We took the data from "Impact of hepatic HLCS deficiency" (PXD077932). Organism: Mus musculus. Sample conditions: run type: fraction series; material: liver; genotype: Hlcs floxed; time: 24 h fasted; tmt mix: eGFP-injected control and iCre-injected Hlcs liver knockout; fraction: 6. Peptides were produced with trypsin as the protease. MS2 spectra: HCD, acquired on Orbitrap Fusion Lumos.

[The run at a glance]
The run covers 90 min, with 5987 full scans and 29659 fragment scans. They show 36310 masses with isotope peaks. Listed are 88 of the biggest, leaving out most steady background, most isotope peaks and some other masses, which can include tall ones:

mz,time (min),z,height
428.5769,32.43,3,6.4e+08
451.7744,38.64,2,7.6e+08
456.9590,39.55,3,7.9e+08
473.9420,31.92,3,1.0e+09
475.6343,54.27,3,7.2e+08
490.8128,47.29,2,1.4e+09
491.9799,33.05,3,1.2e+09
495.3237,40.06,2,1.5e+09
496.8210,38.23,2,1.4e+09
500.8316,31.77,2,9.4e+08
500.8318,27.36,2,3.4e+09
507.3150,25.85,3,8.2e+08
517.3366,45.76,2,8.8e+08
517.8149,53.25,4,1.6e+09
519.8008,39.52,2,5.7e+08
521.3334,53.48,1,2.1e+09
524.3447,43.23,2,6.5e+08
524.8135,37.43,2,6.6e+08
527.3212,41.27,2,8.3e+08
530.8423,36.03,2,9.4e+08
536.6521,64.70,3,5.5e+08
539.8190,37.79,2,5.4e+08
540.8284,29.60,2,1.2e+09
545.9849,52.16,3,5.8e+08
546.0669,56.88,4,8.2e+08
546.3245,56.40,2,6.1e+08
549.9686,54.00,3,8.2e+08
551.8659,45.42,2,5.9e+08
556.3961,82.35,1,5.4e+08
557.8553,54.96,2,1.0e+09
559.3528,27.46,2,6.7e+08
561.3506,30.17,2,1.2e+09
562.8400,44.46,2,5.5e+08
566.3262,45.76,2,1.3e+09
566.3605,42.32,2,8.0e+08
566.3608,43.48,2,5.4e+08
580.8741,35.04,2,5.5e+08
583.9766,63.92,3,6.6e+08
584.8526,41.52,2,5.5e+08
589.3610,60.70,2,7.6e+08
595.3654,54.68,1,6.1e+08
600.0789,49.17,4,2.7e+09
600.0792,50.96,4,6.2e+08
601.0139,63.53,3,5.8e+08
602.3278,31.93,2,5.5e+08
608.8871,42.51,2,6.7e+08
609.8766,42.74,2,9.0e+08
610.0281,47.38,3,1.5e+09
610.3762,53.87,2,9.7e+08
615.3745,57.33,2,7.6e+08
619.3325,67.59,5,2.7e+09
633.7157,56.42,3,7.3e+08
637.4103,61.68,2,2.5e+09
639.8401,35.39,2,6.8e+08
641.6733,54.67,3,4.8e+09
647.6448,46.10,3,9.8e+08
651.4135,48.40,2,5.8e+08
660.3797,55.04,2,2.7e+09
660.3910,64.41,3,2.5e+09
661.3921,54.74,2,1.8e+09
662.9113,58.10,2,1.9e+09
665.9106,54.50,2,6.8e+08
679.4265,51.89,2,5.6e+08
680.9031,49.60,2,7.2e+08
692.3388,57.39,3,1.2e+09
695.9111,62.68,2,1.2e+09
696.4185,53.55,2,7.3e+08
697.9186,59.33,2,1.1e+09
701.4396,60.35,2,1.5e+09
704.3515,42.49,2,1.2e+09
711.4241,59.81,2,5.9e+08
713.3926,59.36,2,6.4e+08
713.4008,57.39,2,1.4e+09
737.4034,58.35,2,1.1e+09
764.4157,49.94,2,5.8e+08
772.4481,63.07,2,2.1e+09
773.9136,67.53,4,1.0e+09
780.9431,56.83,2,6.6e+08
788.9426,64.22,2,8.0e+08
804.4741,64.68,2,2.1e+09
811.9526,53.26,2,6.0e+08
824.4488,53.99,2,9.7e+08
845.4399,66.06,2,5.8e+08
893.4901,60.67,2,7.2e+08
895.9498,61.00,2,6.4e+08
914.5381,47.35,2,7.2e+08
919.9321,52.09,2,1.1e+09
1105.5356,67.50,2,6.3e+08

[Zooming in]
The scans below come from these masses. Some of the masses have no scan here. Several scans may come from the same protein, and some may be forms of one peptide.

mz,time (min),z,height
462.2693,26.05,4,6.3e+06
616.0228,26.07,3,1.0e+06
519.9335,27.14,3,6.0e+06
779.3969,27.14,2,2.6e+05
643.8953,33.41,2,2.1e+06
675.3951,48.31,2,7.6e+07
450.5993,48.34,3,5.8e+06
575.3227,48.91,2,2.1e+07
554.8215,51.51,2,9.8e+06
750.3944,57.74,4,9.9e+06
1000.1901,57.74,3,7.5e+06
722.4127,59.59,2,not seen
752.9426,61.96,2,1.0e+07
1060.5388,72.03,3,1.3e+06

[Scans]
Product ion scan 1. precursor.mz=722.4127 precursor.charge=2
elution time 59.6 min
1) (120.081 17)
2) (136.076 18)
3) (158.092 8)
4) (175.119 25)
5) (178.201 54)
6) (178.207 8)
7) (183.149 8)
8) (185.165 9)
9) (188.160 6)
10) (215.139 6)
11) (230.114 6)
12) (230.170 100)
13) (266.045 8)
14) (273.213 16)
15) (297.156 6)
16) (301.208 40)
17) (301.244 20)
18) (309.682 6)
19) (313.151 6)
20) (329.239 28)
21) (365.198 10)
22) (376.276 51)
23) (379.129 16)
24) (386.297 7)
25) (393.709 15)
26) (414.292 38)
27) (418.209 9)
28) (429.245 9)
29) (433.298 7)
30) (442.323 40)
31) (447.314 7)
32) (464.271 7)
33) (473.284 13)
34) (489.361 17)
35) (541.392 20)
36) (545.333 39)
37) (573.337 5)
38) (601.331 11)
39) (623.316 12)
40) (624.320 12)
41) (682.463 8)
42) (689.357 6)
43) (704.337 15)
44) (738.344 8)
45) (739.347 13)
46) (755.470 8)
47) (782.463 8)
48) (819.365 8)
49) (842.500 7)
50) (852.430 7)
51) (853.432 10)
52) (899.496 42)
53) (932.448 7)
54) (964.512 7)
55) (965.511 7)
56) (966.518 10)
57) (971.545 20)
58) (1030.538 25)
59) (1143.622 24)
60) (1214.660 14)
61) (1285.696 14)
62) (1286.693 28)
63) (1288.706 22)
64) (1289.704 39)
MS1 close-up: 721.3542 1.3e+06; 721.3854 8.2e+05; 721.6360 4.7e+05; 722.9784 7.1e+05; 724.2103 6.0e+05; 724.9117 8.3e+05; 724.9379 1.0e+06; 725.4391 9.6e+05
Peak identities: 175.12 y1 +R; 473.28 y4 +LQG; 689.36 y6 +SE; 899.50 y8 +PI; 1030.54 y9 +M; 1143.62 y10 +I; 301.21 b1 +[TMT6plex]-A; 414.29 b2 +I; 545.33 b3 +M; 755.47 b5 +PI; 842.50 b6 +S; 971.55 b7 +E; 158.09 y1-NH3; 273.21 a1; 386.30 a2; 230.17 cleaved tag
Putative peptide: [TMT6plex]-AIMPISELQGR (secure)
From: Flavin-containing monooxygenase 5 (Fmo5, P97872)

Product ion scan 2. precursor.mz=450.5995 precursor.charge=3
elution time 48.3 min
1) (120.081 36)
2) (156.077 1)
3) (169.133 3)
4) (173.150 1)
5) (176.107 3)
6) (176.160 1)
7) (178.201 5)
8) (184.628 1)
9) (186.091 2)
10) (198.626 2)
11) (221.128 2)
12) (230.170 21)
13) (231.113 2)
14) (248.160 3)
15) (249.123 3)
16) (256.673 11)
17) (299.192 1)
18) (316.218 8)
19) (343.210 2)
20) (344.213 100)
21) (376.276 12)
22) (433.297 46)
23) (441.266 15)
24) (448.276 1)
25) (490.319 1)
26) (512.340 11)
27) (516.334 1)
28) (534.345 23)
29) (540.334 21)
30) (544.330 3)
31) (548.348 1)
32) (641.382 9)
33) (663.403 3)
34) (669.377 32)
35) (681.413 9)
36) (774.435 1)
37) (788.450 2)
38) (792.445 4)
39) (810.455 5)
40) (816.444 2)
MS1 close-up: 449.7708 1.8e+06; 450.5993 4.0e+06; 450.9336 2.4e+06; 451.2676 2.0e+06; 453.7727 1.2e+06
Peak identities: 376.28 y1 +K[TMT6plex]; 433.30 y2 +G; 534.35 y3 +T; 681.41 y4 +F; 810.46 y5 +E; 344.21 b1 +[TMT6plex]-N; 441.27 b2 +P; 540.33 b3 +V; 669.38 b4 +E; 816.44 b5 +F; 516.33 y3-H2O; 663.40 y4-H2O; 792.45 y5-H2O; 316.22 a1; 512.34 a3; 641.38 a4; 788.45 a5; 221.13 internal-FT-CO; 231.11 internal-FT-H2O; 249.12 internal-FT; 120.08 imm F; 230.17 cleaved tag
Putative peptide: [TMT6plex]-NPVEFTGK[TMT6plex] (secure)
From: Flavin-containing monooxygenase 5 (Fmo5, P97872)

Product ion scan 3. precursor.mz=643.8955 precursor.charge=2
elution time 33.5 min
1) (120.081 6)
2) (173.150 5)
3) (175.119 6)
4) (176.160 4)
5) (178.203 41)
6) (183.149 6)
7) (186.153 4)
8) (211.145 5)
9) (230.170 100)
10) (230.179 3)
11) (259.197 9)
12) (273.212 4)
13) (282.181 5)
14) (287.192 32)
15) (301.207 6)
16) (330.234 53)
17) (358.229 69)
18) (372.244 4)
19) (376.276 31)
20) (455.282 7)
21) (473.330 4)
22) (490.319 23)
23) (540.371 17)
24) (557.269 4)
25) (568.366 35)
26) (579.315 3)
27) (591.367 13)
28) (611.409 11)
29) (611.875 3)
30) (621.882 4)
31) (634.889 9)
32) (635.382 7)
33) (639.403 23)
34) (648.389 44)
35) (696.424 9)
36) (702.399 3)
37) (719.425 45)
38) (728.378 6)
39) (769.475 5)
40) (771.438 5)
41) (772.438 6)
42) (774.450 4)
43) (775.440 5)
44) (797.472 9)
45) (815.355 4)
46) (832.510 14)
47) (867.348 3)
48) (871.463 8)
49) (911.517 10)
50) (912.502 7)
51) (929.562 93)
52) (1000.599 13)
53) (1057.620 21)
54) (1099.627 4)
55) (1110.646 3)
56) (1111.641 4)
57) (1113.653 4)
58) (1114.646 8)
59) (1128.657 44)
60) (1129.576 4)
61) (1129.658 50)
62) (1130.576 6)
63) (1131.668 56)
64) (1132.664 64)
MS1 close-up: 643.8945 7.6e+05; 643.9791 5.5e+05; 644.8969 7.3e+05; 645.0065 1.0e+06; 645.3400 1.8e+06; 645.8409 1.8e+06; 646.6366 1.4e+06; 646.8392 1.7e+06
Peak identities: 376.28 y1 +K[TMT6plex]; 490.32 y2 +N; 591.37 y3 +T; 648.39 y4 +G; 719.43 y5 +A; 832.51 y6 +L; 929.56 y7 +P; 1000.60 y8 +A; 287.19 b1 +[TMT6plex]-G; 358.23 b2 +A; 455.28 b3 +P; 568.37 b4 +L; 639.40 b5 +A; 696.42 b6 +G; 797.47 b7 +T; 911.52 b8 +N; 702.40 y5-NH3; 259.20 a1; 330.23 a2; 540.37 a4; 611.41 a5; 769.48 a7; 634.89 precursor-H2O++; 635.38 precursor-NH3++; 183.15 internal-PL-CO; 211.15 internal-PL; 282.18 internal-APL; 230.17 cleaved tag
Putative peptide: [TMT6plex]-GAPLAGTNK[TMT6plex] (secure)
From: Fructose-bisphosphate aldolase B (Aldob, Q91Y97)

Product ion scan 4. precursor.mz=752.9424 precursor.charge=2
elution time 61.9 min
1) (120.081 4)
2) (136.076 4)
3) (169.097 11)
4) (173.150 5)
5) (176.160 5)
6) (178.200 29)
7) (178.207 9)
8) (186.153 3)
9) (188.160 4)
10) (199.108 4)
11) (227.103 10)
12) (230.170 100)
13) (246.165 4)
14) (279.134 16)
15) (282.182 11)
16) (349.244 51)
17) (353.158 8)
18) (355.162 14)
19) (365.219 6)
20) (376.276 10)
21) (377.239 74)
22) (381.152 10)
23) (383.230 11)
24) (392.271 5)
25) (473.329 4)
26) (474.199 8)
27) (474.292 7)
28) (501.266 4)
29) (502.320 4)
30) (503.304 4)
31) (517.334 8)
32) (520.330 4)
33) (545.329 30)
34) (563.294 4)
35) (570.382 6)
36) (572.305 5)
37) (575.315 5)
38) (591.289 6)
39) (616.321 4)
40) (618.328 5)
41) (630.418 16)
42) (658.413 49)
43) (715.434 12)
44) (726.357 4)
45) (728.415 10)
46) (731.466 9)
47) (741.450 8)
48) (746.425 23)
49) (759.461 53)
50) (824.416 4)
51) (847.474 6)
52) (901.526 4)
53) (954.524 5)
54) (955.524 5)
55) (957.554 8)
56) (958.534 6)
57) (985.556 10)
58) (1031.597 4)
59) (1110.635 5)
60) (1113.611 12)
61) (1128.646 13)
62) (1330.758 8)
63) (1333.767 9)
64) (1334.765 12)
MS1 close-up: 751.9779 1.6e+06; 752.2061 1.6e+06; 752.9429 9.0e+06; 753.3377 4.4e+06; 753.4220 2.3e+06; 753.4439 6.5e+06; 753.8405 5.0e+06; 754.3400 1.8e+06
Peak identities: none
Putative peptide: unassigned

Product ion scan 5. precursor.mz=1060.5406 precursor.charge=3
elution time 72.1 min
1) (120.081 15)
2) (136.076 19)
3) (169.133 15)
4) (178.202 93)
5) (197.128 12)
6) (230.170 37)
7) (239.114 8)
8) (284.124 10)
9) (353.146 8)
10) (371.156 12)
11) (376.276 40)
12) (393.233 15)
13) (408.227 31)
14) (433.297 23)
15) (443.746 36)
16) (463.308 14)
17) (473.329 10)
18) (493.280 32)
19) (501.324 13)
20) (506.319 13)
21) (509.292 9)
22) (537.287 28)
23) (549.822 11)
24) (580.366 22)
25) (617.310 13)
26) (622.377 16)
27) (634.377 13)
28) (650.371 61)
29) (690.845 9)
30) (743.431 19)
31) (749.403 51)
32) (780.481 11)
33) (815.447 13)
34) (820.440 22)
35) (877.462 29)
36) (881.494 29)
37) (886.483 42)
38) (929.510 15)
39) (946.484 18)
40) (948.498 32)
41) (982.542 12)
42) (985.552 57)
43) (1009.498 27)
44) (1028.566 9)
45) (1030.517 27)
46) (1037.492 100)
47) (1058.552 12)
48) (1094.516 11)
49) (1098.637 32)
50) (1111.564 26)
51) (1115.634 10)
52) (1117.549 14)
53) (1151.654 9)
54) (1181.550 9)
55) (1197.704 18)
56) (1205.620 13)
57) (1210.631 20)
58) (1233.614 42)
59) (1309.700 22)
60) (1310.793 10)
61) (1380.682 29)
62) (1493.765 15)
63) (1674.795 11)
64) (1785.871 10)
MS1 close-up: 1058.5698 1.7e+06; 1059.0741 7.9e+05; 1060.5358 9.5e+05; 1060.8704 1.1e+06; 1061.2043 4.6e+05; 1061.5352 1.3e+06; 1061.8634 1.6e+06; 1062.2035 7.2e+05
Peak identities: 376.28 y1 +K[TMT6plex]; 433.30 y2 +G; 580.37 y3 +F; 743.43 y4 +Y; 929.51 y5 +W; 1058.55 y6 +E; 537.29 b3 +[TMT6plex]-SGY; 650.37 b4 +I; 948.50 b7 +PSN; 1111.56 b8 +Y; 1210.63 b9 +V; 1309.70 b10 +V; 509.29 a3; 622.38 a4; 284.12 internal-PAD; 371.16 internal-PADS; 120.08 imm F; 136.08 imm Y; 230.17 cleaved tag
Putative peptide: [TMT6plex]-SGYIPSNYVVPADSIQAEEWYFGK[TMT6plex] as its M+1 isotope (favoured); or [TMT6plex]-SGYIPSNYVVPADSIQ[Deamidated]AEEWYFGK[TMT6plex] (outside chance)
Either deamidation, or the instrument picked a heavier isotope.
From: Tyrosine-protein kinase Yes (Yes1, Q04736)

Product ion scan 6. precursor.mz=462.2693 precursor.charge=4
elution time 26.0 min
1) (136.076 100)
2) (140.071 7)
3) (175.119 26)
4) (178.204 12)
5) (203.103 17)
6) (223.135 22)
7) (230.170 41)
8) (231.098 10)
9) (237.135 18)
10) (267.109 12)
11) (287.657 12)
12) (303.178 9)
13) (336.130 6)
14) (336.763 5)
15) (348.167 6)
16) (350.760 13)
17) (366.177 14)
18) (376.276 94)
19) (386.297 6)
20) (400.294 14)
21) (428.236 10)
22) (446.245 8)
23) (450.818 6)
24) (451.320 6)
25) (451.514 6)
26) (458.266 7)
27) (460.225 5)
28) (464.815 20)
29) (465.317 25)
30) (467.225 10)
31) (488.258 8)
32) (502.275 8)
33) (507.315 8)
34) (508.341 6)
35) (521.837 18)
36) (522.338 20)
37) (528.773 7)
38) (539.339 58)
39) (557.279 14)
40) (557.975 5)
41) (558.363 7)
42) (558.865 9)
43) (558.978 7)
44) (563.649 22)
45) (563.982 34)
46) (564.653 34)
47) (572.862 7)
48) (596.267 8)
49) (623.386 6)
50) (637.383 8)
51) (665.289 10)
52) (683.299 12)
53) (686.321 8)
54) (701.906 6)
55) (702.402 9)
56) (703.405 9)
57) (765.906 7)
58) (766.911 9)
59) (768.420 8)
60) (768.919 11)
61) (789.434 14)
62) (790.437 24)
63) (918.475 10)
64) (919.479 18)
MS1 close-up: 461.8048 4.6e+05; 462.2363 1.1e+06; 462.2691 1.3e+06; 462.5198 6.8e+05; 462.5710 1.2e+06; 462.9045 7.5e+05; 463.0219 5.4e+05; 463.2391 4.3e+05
Peak identities: 175.12 y1 +R; 223.14 y3++ +NR; 287.66 y4++ +E; 350.76 b2++ +[TMT6plex]-IK[TMT6plex]; 400.29 b3++ +V; 464.82 b4++ +E; 521.84 b5++ +N; 428.24 y3-NH3; 557.28 y4-NH3; 686.32 y5-NH3; 230.17 cleaved tag; 522.34 b5++ iso1
Putative peptide: [TMT6plex]-IK[TMT6plex]VENTEENRR (secure)
From: Fructose-bisphosphate aldolase B (Aldob, Q91Y97)

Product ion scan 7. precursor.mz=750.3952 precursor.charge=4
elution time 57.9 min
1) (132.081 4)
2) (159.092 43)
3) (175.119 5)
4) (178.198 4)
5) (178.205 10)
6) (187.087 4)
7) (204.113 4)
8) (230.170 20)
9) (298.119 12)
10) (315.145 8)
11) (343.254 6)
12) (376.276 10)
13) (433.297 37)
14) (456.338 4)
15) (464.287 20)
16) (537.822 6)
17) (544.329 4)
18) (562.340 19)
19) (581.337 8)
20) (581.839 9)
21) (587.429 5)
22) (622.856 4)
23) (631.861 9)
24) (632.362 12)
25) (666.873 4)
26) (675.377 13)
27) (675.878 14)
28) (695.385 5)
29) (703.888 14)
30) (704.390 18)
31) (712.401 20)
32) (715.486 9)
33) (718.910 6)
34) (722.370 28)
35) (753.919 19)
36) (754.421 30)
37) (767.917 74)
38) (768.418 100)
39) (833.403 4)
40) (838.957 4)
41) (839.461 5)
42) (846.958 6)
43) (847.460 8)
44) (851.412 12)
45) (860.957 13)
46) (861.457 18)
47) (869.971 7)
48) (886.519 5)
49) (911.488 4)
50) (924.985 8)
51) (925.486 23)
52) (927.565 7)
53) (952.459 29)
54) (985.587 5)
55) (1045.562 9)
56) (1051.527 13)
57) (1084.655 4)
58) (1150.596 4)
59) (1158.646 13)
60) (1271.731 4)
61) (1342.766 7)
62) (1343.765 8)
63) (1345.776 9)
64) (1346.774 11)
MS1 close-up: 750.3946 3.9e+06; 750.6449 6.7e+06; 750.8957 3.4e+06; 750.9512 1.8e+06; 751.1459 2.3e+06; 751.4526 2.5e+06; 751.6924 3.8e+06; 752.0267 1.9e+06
Peak identities: 376.28 y1 +K[TMT6plex]; 433.30 y2 +G; 562.34 y3 +E; 722.37 y4 +C[Carbamidomethyl]; 851.41 y5 +E; 952.46 y6 +T; 1051.53 y7 +V; 1150.60 y8 +V; 587.43 b1 +[TMT6plex]-K[TMT6plex]; 715.49 b2 +Q; 927.57 b4 +PD; 464.29 b4++; 537.82 b5++ +F; 581.34 b6++ +S; 631.86 b7++ +T; 675.38 b8++ +S; 703.89 b9++ +G; 767.92 b10++ +Q; 860.96 b11++ +W; 924.99 b12++ +Q; 544.33 y3-H2O; 833.40 y5-H2O; 622.86 b7-H2O++; 315.15 internal-QW; 159.09 imm W; 230.17 cleaved tag; 581.84 b6++ iso1; 632.36 b7++ iso1; 675.88 b8++ iso1; 704.39 b9++ iso1; 768.42 b10++ iso1; 861.46 b11++ iso1
Putative peptide: [TMT6plex]-K[TMT6plex]QPDFSTSGQWQVVTEC[Carbamidomethyl]EGK[TMT6plex] (secure)
From: Flavin-containing monooxygenase 5 (Fmo5, P97872)

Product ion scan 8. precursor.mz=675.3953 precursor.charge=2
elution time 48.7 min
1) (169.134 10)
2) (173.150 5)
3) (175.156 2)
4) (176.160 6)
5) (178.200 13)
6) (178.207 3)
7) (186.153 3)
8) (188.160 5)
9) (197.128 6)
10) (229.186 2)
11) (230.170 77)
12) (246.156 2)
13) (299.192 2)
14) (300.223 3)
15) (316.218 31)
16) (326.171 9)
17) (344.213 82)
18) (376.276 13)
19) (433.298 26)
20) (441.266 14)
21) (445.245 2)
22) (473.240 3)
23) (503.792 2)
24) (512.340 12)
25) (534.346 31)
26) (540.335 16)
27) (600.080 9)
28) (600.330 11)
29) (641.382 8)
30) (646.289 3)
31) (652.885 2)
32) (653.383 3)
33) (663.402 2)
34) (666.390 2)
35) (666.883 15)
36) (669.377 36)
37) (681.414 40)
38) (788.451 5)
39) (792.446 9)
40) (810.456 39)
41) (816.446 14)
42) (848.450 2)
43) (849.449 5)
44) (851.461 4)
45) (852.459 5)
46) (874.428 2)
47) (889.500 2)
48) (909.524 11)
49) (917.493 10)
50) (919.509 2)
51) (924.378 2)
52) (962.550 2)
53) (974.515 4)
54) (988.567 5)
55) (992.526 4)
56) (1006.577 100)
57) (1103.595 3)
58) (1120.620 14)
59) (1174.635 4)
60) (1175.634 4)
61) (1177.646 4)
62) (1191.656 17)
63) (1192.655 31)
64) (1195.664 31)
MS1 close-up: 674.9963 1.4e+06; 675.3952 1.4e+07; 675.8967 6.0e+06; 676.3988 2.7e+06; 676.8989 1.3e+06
Same neutral mass as scan 2, at another charge and at about the same time. The peaks in common include that scan's b3, b4, b5, y1, y2, y3, y4 and y5.
Peak identities: 376.28 y1 +K[TMT6plex]; 433.30 y2 +G; 534.35 y3 +T; 681.41 y4 +F; 810.46 y5 +E; 909.52 y6 +V; 1006.58 y7 +P; 503.79 y7++; 344.21 b1 +[TMT6plex]-N; 441.27 b2 +P; 540.34 b3 +V; 669.38 b4 +E; 816.45 b5 +F; 917.49 b6 +T; 974.52 b7 +G; 663.40 y4-H2O; 792.45 y5-H2O; 988.57 y7-H2O; 316.22 a1; 512.34 a3; 641.38 a4; 788.45 a5; 889.50 a6; 666.39 precursor-H2O++; 666.88 precursor-NH3++; 169.13 internal-PV-CO; 197.13 internal-PV; 326.17 internal-PVE; 473.24 internal-PVEF; 230.17 cleaved tag
Putative peptide: [TMT6plex]-NPVEFTGK[TMT6plex] (secure)
From: Flavin-containing monooxygenase 5 (Fmo5, P97872)

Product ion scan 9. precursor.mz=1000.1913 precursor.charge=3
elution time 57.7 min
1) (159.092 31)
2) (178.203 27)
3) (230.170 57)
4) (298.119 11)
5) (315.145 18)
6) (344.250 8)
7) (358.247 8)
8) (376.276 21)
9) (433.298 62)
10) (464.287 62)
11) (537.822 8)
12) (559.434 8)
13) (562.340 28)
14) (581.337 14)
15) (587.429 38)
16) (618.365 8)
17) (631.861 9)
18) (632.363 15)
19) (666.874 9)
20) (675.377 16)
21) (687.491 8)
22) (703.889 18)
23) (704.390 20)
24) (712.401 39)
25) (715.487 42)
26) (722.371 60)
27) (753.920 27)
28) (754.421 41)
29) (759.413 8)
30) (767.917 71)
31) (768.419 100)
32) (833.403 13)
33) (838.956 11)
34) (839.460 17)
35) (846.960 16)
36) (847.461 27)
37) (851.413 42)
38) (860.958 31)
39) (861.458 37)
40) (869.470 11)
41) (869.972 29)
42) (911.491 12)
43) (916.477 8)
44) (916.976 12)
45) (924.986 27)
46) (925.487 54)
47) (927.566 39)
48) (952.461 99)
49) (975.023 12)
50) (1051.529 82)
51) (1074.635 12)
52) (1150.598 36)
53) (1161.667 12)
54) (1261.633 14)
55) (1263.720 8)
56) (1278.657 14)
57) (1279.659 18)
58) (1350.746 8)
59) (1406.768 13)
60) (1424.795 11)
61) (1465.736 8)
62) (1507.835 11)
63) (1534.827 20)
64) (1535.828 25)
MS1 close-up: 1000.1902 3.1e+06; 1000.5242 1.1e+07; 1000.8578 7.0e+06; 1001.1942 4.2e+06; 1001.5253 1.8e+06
The same neutral mass as scan 7, in a different charge state and at about the same time. Recurring here: that scan's y1, y2, y3, y4, y5, y6, y7 and y8.
Peak identities: 376.28 y1 +K[TMT6plex]; 433.30 y2 +G; 562.34 y3 +E; 722.37 y4 +C[Carbamidomethyl]; 851.41 y5 +E; 952.46 y6 +T; 1051.53 y7 +V; 1150.60 y8 +V; 1278.66 y9 +Q; 587.43 b1 +[TMT6plex]-K[TMT6plex]; 715.49 b2 +Q; 358.25 b2++; 927.57 b4 +PD; 464.29 b4++; 1074.64 b5 +F; 537.82 b5++; 1161.67 b6 +S; 581.34 b6++; 631.86 b7++ +T; 675.38 b8++ +S; 1406.77 b9 +G; 703.89 b9++; 1534.83 b10 +Q; 767.92 b10++; 860.96 b11++ +W; 924.99 b12++ +Q; 833.40 y5-H2O; 1261.63 y9-NH3; 916.48 b12-NH3++; 559.43 a1; 687.49 a2; 315.15 internal-QW; 159.09 imm W; 230.17 cleaved tag; 704.39 b9++ iso1; 768.42 b10++ iso1; 861.46 b11++ iso1; 916.98 b12-NH3++ iso1; 925.49 b12++ iso1; 1279.66 y9 iso1; 1535.83 b10 iso1
Putative peptide: [TMT6plex]-K[TMT6plex]QPDFSTSGQWQVVTEC[Carbamidomethyl]EGK[TMT6plex] (secure)
From: Flavin-containing monooxygenase 5 (Fmo5, P97872)

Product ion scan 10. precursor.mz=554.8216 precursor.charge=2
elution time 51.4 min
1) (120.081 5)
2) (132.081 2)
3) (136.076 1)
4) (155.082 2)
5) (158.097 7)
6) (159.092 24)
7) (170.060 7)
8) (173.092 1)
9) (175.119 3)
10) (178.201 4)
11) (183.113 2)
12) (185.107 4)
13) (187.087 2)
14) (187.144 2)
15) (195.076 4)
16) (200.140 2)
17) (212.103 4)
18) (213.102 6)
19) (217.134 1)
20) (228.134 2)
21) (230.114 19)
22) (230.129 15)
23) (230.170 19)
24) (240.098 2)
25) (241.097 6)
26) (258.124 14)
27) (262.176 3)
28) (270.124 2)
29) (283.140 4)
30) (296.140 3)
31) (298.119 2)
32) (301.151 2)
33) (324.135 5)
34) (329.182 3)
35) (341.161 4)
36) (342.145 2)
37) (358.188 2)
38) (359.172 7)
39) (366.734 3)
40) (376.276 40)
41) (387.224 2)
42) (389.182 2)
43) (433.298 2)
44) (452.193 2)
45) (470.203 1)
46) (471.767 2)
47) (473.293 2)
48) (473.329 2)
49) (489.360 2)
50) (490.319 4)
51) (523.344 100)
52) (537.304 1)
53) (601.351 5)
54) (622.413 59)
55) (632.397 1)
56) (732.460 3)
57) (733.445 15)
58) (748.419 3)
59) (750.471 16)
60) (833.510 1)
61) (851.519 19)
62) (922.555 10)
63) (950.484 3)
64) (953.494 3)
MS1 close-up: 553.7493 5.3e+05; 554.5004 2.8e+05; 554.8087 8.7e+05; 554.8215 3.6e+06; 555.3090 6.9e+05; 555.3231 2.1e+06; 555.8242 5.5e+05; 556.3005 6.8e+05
Peak identities: 376.28 y1 +K[TMT6plex]; 523.34 y2 +F; 622.41 y3 +V; 750.47 y4 +Q; 851.52 y5 +T; 922.56 y6 +A; 258.12 b2 +WA; 359.17 b3 +T; 732.46 y4-H2O; 733.45 y4-NH3; 833.51 y5-H2O; 341.16 b3-H2O; 470.20 b4-NH3; 230.13 a2; 155.08 internal-AT-H2O; 173.09 internal-AT; 200.14 internal-QV-CO; 212.10 internal-TQ-H2O; 228.13 internal-QV; 230.11 internal-TQ; 283.14 internal-ATQ-H2O; 301.15 internal-ATQ; 329.18 internal-TQV; 120.08 imm F; 159.09 imm W; 230.17 cleaved tag
Putative peptide: WATQVFK[TMT6plex] (secure)
From: Flavin-containing monooxygenase 5 (Fmo5, P97872) (or a close relative)

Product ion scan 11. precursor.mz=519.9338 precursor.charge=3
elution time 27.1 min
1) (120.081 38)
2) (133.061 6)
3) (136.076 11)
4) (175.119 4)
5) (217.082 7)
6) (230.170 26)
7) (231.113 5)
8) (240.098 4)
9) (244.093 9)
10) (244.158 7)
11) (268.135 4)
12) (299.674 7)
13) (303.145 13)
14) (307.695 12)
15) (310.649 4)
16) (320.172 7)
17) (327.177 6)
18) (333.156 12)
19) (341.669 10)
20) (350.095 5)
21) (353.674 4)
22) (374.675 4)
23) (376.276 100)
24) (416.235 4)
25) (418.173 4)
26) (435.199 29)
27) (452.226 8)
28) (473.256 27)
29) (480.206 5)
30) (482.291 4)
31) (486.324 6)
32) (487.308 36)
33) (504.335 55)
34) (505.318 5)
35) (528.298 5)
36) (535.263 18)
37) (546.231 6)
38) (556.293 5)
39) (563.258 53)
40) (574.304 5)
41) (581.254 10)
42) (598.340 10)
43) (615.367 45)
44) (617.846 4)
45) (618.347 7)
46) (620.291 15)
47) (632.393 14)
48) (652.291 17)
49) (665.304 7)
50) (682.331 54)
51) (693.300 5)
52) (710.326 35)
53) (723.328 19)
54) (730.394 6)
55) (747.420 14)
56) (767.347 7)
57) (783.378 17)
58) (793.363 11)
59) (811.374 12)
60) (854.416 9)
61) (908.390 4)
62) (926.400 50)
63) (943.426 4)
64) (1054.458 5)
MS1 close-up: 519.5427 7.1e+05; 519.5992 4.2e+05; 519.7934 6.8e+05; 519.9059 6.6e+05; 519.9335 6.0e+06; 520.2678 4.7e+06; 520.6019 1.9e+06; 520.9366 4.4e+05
Peak identities: 376.28 y1 +K[TMT6plex]; 504.34 y2 +Q; 632.39 y3 +Q; 747.42 y4 +D; 320.17 b2 +YR; 435.20 b3 +D; 563.26 b4 +Q; 710.33 b5 +F; 811.37 b6 +T; 926.40 b7 +D; 1054.46 b8 +Q; 486.32 y2-H2O; 487.31 y2-NH3; 244.16 y2-NH3++; 615.37 y3-NH3; 730.39 y4-NH3; 303.15 b2-NH3; 418.17 b3-NH3; 546.23 b4-NH3; 693.30 b5-NH3; 793.36 b6-H2O; 908.39 b7-H2O; 535.26 a4; 682.33 a5; 783.38 a6; 217.08 internal-TD; 244.09 internal-DQ; 120.08 imm F; 136.08 imm Y; 230.17 cleaved tag
Putative peptide: YRDQFTDQQK[TMT6plex] (secure)
From: Unconventional myosin-Ib (Myo1b, P46735)

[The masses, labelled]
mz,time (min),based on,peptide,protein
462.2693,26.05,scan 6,[TMT6plex]-IK[TMT6plex]VENTEENRR,Aldob
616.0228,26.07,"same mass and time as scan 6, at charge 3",[TMT6plex]-IK[TMT6plex]VENTEENRR,Aldob
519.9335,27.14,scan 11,YRDQFTDQQK[TMT6plex],Myo1b
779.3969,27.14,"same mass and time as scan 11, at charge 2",YRDQFTDQQK[TMT6plex],Myo1b
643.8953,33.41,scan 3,[TMT6plex]-GAPLAGTNK[TMT6plex],Aldob
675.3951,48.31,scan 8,[TMT6plex]-NPVEFTGK[TMT6plex],Fmo5
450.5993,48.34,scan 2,[TMT6plex]-NPVEFTGK[TMT6plex],Fmo5
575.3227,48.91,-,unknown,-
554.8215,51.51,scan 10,WATQVFK[TMT6plex],Fmo5 (or a close relative)
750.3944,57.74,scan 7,[TMT6plex]-K[TMT6plex]QPDFSTSGQWQVVTEC[Carbamidomethyl]EGK[TMT6plex],Fmo5
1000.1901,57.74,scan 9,[TMT6plex]-K[TMT6plex]QPDFSTSGQWQVVTEC[Carbamidomethyl]EGK[TMT6plex],Fmo5
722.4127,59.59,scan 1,[TMT6plex]-AIMPISELQGR,Fmo5
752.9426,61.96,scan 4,unknown,-
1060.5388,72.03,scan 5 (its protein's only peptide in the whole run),[TMT6plex]-SGYIPSNYVVPADSIQAEEWYFGK[TMT6plex] as its M+1 isotope (uncertain),Yes1 (rests on one peptide)

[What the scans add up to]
- Scans 1, 2, 7, 8, 9 and 10: 4 peptides of Flavin-containing monooxygenase 5 (Fmo5, P97872). These scans cover residues 116-135, 179-186 and 377-394 of its 533 residues. 1 of the peptides could also come from a close relative.
- Scans 3 and 6: 2 peptides of Fructose-bisphosphate aldolase B (Aldob, Q91Y97). These scans cover residues 47-57 and 113-121 of its 364 residues.